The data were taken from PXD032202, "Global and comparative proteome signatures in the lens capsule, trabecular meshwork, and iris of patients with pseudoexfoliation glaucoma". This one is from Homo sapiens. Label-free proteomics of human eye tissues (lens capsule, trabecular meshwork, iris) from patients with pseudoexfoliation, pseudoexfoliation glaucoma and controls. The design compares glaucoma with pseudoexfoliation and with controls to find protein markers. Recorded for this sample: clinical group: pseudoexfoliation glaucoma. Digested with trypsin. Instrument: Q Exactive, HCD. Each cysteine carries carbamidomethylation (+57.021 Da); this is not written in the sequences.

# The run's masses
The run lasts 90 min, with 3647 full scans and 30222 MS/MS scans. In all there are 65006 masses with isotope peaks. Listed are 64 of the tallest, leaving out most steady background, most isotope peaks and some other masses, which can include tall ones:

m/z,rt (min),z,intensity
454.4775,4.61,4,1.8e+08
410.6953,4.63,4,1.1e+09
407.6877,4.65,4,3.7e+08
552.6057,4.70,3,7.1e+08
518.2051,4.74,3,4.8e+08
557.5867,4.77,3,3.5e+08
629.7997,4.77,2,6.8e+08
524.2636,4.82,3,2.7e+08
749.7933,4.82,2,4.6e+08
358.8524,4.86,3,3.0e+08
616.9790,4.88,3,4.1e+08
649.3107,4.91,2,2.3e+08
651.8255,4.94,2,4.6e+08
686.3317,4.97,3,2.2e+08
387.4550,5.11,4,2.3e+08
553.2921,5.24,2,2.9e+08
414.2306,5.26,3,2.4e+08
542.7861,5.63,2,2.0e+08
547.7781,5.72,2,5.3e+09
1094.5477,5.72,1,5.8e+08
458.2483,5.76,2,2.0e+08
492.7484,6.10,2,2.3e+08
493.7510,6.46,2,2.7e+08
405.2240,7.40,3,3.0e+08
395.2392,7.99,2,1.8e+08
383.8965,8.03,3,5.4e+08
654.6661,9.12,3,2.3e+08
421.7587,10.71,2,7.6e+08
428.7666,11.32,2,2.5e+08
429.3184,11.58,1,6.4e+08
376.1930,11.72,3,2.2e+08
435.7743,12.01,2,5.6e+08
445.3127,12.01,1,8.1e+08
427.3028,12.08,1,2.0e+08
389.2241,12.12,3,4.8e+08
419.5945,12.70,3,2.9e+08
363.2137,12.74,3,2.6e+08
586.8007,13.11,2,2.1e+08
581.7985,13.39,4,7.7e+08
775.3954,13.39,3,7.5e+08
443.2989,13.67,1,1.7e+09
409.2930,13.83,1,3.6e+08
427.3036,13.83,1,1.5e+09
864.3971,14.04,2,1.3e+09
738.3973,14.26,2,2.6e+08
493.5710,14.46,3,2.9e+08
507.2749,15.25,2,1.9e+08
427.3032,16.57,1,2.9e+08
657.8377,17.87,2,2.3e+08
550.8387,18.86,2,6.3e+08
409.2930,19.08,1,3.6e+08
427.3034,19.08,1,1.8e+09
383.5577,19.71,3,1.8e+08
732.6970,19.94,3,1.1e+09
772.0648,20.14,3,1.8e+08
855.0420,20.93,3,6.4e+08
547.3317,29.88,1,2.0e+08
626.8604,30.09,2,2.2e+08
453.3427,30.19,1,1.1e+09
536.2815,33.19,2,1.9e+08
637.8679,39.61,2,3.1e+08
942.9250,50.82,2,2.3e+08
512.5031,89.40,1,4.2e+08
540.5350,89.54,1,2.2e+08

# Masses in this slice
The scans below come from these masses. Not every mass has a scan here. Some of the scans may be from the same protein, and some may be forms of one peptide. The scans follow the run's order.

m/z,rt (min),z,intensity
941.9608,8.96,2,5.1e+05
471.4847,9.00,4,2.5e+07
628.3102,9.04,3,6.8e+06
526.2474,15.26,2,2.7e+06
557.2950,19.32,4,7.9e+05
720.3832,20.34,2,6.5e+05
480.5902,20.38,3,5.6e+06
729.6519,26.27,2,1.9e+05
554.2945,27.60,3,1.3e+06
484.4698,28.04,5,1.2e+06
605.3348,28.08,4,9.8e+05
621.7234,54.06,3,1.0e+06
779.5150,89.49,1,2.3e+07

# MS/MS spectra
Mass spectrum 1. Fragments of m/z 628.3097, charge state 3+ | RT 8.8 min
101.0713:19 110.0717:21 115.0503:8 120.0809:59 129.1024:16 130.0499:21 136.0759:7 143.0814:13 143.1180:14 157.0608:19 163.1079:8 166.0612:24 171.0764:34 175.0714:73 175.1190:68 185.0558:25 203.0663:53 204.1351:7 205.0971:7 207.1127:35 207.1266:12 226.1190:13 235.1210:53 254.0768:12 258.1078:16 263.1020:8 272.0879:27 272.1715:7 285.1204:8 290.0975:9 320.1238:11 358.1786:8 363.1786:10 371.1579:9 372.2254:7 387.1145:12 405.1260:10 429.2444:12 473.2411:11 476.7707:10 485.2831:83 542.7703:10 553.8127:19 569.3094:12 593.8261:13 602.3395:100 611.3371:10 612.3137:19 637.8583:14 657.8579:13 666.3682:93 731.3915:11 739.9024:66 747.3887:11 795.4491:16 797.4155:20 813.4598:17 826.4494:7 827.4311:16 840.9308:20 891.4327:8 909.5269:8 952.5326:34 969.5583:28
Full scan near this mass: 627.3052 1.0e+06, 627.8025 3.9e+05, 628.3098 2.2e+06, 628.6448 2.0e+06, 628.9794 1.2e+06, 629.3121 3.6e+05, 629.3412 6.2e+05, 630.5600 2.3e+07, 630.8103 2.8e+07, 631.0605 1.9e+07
Peptide call: DSSDFGAPHPQVQSVRR (almost certain, 99%)
From: Beta-crystallin B2 (CRYBB2, P43320)
Peak identities: y1 = 175.1190 | y8 = 969.5583 | y8^2 = 485.2831 | y9^2 = 553.8127 | y10^2 = 602.3395 | y11^2 = 637.8583 | y12^2 = 666.3682 | y13^2 = 739.9024 | y14^2 = 797.4155 | y15^2 = 840.9308 | b2 = 203.0663 | b3 = 290.0975 | b4 = 405.1260 | y8-NH3 = 952.5326 | y8-NH3^2 = 476.7707 | y10-NH3^2 = 593.8261 | y12-NH3^2 = 657.8579 | y13-NH3^2 = 731.3915 | b2-H2O = 185.0558 | b3-H2O = 272.0879 | b4-H2O = 387.1145 | a2 = 175.0714 | int(FG) = 205.0971 | int(PQ) = 226.1190 | int(PH) = 235.1210 | int(DF) = 263.1020 | int(DFG) = 320.1238 | int(HPQ) = 363.1786 | immonium Q = 101.0713 | immonium H = 110.0717 | immonium F = 120.0809

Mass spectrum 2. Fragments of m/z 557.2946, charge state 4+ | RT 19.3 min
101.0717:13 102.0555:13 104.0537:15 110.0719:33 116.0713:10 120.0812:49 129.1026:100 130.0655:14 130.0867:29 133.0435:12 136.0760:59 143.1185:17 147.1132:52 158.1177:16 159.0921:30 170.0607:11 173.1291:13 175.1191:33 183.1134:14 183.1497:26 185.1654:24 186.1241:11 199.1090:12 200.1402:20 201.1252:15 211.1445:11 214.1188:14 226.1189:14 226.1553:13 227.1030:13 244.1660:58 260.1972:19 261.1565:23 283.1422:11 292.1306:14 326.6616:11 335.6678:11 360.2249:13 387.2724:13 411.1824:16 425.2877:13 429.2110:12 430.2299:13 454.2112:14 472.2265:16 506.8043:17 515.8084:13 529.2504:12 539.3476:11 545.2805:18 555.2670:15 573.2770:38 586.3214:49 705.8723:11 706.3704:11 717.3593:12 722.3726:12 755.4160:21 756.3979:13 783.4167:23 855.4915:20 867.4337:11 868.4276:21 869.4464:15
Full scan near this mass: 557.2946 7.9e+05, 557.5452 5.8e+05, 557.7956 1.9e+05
Peptide call: NRSNTPILVDGKDVMPEVNK (almost certain, 99%)
From: Glucose-6-phosphate isomerase (GPI, P06744)
Peak identities: y1 = 147.1132 | y2 = 261.1565 | y3 = 360.2249 | y5 = 586.3214 | y6 = 717.3593 | y13^2 = 722.3726 | b4 = 472.2265 | b5 = 573.2770 | b6^2 = 335.6678 | b7 = 783.4167 | b13^2 = 705.8723 | b14^2 = 755.4160 | b16^2 = 869.4464 | y1-H2O = 129.1026 | y1-NH3 = 130.0867 | b4-H2O = 454.2112 | b5-H2O = 555.2670 | b6-H2O^2 = 326.6616 | a5 = 545.2805 | immonium E = 102.0555 | immonium M = 104.0537 | b13^2 13C = 706.3704

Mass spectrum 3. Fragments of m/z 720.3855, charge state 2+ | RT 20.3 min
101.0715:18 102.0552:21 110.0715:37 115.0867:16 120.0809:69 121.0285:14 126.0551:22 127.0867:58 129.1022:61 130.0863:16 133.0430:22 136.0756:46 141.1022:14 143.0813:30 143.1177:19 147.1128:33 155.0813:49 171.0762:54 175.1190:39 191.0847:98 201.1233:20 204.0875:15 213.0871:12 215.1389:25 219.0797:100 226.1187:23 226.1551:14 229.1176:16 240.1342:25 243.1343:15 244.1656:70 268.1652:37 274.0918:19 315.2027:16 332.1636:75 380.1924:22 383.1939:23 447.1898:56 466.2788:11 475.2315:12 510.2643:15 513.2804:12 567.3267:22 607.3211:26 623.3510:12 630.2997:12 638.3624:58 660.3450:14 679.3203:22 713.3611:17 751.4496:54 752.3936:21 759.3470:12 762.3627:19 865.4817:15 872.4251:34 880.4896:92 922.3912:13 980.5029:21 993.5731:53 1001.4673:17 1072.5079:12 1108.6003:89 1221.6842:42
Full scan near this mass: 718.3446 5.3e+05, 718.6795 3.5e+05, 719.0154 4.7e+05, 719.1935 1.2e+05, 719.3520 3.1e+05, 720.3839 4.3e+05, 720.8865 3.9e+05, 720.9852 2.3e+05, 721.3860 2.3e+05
Peptide call: M[Oxidation]ALDIEIATYRK (almost certain, 99%)
From: Vimentin (VIM, P08670) (or a close relative)
Peak identities: y1 = 147.1128 | y3 = 466.2788 | y4 = 567.3267 | y5 = 638.3624 | y6 = 751.4496 | y7 = 880.4896 | y8 = 993.5731 | y9 = 1108.6003 | y10 = 1221.6842 | b2 = 219.0797 | b3 = 332.1636 | b4 = 447.1898 | y1-H2O = 129.1022 | y1-NH3 = 130.0863 | b2-CH4SO = 155.0813 | b3-CH4SO = 268.1652 | b4-CH4SO = 383.1939 | a2 = 191.0847 | int(LD-CO) = 201.1233 | int(IE-CO) = 215.1389 | int(LD) = 229.1176 | int(IE) = 243.1343 | immonium E = 102.0552 | immonium Y = 136.0756

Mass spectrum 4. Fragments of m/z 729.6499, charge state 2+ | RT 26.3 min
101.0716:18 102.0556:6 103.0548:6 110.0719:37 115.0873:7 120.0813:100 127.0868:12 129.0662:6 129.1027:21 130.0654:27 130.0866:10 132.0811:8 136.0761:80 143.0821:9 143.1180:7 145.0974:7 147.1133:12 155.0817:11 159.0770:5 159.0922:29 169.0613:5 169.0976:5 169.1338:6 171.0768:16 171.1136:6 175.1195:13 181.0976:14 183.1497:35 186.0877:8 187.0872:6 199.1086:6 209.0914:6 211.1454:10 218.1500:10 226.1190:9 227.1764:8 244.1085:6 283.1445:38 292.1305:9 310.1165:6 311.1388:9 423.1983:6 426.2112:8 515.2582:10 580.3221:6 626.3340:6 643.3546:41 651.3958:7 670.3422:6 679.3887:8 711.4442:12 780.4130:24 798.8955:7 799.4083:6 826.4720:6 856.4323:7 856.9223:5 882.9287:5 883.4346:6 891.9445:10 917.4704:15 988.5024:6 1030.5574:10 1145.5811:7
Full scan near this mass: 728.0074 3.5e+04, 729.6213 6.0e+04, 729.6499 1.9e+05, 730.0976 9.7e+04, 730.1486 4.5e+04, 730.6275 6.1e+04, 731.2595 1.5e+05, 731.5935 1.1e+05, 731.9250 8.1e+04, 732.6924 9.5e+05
Peptide call: unidentified

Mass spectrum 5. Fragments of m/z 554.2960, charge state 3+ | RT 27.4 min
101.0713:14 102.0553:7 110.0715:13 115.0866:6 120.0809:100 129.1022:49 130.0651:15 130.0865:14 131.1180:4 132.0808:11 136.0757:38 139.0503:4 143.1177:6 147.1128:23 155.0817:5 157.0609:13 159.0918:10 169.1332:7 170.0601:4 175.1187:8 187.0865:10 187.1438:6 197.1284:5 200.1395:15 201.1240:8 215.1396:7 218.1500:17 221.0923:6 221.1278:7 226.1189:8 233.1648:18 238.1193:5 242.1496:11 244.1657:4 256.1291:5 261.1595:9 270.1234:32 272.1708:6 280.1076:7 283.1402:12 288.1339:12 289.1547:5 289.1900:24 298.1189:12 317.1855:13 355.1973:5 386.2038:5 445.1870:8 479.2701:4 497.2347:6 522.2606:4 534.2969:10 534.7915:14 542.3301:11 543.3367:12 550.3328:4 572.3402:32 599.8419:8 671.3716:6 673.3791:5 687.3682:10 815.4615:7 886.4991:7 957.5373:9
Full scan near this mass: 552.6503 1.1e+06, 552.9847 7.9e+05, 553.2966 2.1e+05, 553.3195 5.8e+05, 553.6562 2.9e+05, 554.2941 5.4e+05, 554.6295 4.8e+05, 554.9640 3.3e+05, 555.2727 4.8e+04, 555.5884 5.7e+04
Peptide call: EWFLQAAKDPSAVAK (almost certain, 99%)
From: Glucose-6-phosphate isomerase (GPI, P06744)
Peak identities: y1 = 147.1128 | y2 = 218.1500 | y6 = 572.3402 | y7 = 687.3682 | y8 = 815.4615 | y9 = 886.4991 | y10 = 957.5373 | y10^2 = 479.2701 | y12^2 = 599.8419 | y13^2 = 673.3791 | y1-H2O = 129.1022 | y1-NH3 = 130.0865 | y2-H2O = 200.1395 | y2-NH3 = 201.1240 | y11-H2O^2 = 534.2969 | y11-NH3^2 = 534.7915 | b2-H2O = 298.1189 | b3-H2O = 445.1870 | a1 = 102.0553 | a2 = 288.1339 | int(FL-CO) = 233.1648 | int(PSA-H2O) = 238.1193 | int(LQ) = 242.1496 | int(PSA) = 256.1291 | int(FL) = 261.1595 | int(PSAV) = 355.1973 | int(AAKD) = 386.2038 | immonium Q = 101.0713 | immonium F = 120.0809 | immonium W = 159.0918

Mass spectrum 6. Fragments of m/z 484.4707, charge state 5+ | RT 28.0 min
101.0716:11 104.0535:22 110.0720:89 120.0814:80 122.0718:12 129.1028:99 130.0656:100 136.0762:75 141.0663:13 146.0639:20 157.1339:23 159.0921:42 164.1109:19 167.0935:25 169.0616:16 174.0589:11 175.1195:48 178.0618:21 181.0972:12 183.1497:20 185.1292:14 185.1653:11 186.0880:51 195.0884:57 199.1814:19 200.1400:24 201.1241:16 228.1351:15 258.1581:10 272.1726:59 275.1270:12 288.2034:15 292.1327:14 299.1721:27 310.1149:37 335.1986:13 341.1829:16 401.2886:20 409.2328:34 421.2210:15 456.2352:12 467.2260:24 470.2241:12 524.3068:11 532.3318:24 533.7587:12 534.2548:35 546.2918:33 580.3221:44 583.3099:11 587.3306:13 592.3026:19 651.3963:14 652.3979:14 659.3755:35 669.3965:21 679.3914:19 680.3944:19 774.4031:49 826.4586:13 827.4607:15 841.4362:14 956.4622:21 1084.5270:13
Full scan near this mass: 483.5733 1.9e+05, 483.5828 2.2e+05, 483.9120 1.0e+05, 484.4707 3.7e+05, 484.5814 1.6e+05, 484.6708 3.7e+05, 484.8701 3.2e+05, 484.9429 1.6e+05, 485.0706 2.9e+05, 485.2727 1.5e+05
Peptide call: IANLLKPDKEIVQDGDHMIIR (almost certain, 99%)
From: Retinol-binding protein 1 (RBP1, P09455)
Peak identities: y1 = 175.1195 | y2 = 288.2034 | y3 = 401.2886 | y4 = 532.3318 | y5 = 669.3965 | y5^2 = 335.1986 | y7 = 841.4362 | y7^2 = 421.2210 | y8 = 956.4622 | y9 = 1084.5270 | y10^2 = 592.3026 | b2 = 185.1292 | b3 = 299.1721 | y4-NH3^2 = 258.1581 | y8-NH3^2 = 470.2241 | y9-H2O^2 = 533.7587 | y9-NH3^2 = 534.2548 | a2 = 157.1339 | int(GDH) = 310.1149 | int(KPD) = 341.1829 | int(PDKEI) = 583.3099 | immonium Q = 101.0716 | immonium M = 104.0535 | immonium H = 110.0720

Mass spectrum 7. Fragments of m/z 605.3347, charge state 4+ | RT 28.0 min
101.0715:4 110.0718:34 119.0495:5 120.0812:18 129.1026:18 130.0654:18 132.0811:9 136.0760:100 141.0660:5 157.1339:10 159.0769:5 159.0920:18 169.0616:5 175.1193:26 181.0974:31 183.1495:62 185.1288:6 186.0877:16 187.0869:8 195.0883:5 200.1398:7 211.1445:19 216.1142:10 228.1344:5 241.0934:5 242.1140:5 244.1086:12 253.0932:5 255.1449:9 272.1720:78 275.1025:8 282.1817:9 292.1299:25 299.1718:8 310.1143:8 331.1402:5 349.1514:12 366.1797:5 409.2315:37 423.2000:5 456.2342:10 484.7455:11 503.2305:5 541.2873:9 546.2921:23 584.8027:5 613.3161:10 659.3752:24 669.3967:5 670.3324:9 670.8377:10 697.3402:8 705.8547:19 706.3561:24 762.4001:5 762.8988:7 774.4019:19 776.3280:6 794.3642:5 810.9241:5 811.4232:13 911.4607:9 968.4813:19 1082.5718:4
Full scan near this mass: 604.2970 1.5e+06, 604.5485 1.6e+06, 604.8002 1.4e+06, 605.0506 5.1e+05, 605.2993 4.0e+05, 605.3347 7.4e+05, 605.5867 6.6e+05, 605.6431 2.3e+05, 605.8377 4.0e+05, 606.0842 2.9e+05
Same neutral mass as scan 6, in a different charge state and at about the same time. The peaks in common include scan 6's b2, b3, y1 and y5.
Peptide call: IANLLKPDKEIVQDGDHMIIR (about even, 60%)
From: Retinol-binding protein 1 (RBP1, P09455), if the peptide is right
Peak identities: y1 = 175.1193 | y5 = 669.3967 | b2 = 185.1288 | b3 = 299.1718 | a2 = 157.1339 | immonium Q = 101.0715 | immonium H = 110.0718

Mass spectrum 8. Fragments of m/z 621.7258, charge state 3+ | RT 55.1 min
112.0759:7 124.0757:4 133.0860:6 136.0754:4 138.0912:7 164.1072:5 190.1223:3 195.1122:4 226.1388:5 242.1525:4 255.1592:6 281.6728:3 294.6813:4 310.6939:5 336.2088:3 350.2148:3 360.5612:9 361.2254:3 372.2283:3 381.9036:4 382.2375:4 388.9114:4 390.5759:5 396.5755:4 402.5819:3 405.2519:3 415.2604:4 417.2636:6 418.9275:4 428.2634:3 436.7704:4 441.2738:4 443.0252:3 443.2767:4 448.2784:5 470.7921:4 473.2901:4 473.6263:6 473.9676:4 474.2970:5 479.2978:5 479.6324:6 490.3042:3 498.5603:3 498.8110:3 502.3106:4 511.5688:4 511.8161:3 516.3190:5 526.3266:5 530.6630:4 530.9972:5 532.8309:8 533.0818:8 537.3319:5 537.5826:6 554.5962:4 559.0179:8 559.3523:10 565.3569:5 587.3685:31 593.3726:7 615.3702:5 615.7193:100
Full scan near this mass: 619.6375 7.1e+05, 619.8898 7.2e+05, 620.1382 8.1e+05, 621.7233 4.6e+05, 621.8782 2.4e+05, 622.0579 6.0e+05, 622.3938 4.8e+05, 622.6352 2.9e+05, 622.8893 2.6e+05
Peptide call: unidentified

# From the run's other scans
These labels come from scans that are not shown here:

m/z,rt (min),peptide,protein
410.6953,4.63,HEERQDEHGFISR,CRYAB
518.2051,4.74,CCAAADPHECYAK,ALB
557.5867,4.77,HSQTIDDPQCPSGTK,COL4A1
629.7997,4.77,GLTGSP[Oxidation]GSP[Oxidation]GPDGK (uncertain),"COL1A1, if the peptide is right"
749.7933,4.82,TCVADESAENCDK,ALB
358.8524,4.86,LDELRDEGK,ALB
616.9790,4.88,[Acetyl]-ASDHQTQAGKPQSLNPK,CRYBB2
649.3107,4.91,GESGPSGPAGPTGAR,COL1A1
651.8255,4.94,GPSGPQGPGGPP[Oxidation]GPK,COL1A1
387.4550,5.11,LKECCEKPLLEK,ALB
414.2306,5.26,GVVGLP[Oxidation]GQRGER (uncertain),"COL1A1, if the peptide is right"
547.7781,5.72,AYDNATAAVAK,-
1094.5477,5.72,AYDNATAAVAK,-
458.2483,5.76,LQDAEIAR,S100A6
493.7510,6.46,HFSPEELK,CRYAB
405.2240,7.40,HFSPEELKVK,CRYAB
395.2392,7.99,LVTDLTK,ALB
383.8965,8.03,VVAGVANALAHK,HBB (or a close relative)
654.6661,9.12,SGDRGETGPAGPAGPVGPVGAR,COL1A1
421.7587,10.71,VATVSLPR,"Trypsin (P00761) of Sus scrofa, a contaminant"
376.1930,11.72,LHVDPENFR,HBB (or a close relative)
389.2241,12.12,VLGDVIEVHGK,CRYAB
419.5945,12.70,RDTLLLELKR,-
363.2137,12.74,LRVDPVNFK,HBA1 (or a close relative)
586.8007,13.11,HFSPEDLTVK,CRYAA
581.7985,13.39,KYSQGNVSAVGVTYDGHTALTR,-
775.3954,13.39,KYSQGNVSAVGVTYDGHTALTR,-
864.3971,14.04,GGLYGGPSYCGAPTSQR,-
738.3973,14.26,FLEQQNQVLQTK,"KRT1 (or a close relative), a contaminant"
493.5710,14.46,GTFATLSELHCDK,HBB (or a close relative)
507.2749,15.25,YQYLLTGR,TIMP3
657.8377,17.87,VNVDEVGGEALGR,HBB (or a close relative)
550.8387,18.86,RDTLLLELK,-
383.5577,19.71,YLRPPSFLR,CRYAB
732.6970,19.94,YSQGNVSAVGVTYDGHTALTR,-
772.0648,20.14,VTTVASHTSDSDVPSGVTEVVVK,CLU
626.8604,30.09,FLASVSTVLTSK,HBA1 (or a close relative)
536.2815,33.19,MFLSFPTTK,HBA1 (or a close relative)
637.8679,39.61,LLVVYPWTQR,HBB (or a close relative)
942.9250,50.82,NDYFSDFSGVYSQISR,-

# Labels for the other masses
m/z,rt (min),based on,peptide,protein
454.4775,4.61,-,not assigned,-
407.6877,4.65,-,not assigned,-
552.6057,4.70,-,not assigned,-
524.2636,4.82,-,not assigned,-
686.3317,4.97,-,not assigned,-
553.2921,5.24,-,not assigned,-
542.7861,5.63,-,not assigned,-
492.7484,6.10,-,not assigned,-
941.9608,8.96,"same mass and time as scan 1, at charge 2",DSSDFGAPHPQVQSVRR,CRYBB2
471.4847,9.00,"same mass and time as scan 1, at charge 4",DSSDFGAPHPQVQSVRR,CRYBB2
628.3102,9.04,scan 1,DSSDFGAPHPQVQSVRR,CRYBB2
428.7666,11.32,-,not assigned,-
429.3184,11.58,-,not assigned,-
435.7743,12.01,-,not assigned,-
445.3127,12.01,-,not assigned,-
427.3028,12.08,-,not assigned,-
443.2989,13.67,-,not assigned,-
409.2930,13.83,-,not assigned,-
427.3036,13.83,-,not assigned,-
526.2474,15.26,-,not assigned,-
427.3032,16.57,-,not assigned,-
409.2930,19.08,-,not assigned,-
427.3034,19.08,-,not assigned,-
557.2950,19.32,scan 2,NRSNTPILVDGKDVMPEVNK,GPI
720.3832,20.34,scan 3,M[Oxidation]ALDIEIATYRK,VIM (or a close relative)
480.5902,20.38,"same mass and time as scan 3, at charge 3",M[Oxidation]ALDIEIATYRK,VIM (or a close relative)
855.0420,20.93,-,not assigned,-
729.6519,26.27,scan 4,not assigned,-
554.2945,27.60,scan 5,EWFLQAAKDPSAVAK,GPI
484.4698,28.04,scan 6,IANLLKPDKEIVQDGDHMIIR,RBP1
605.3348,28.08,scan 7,IANLLKPDKEIVQDGDHMIIR (uncertain),"RBP1, if the peptide is right"
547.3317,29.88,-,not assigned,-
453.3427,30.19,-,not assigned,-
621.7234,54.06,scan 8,not assigned,-
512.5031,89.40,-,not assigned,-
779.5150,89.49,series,"likely an ethoxylated polymer, one of a series with steps of C2H4O",-
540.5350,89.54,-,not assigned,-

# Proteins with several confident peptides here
- Scans 2 and 5: 2 peptides of Glucose-6-phosphate isomerase (GPI, P06744). These scans cover residues 105-124 and 227-241 of its 558 residues.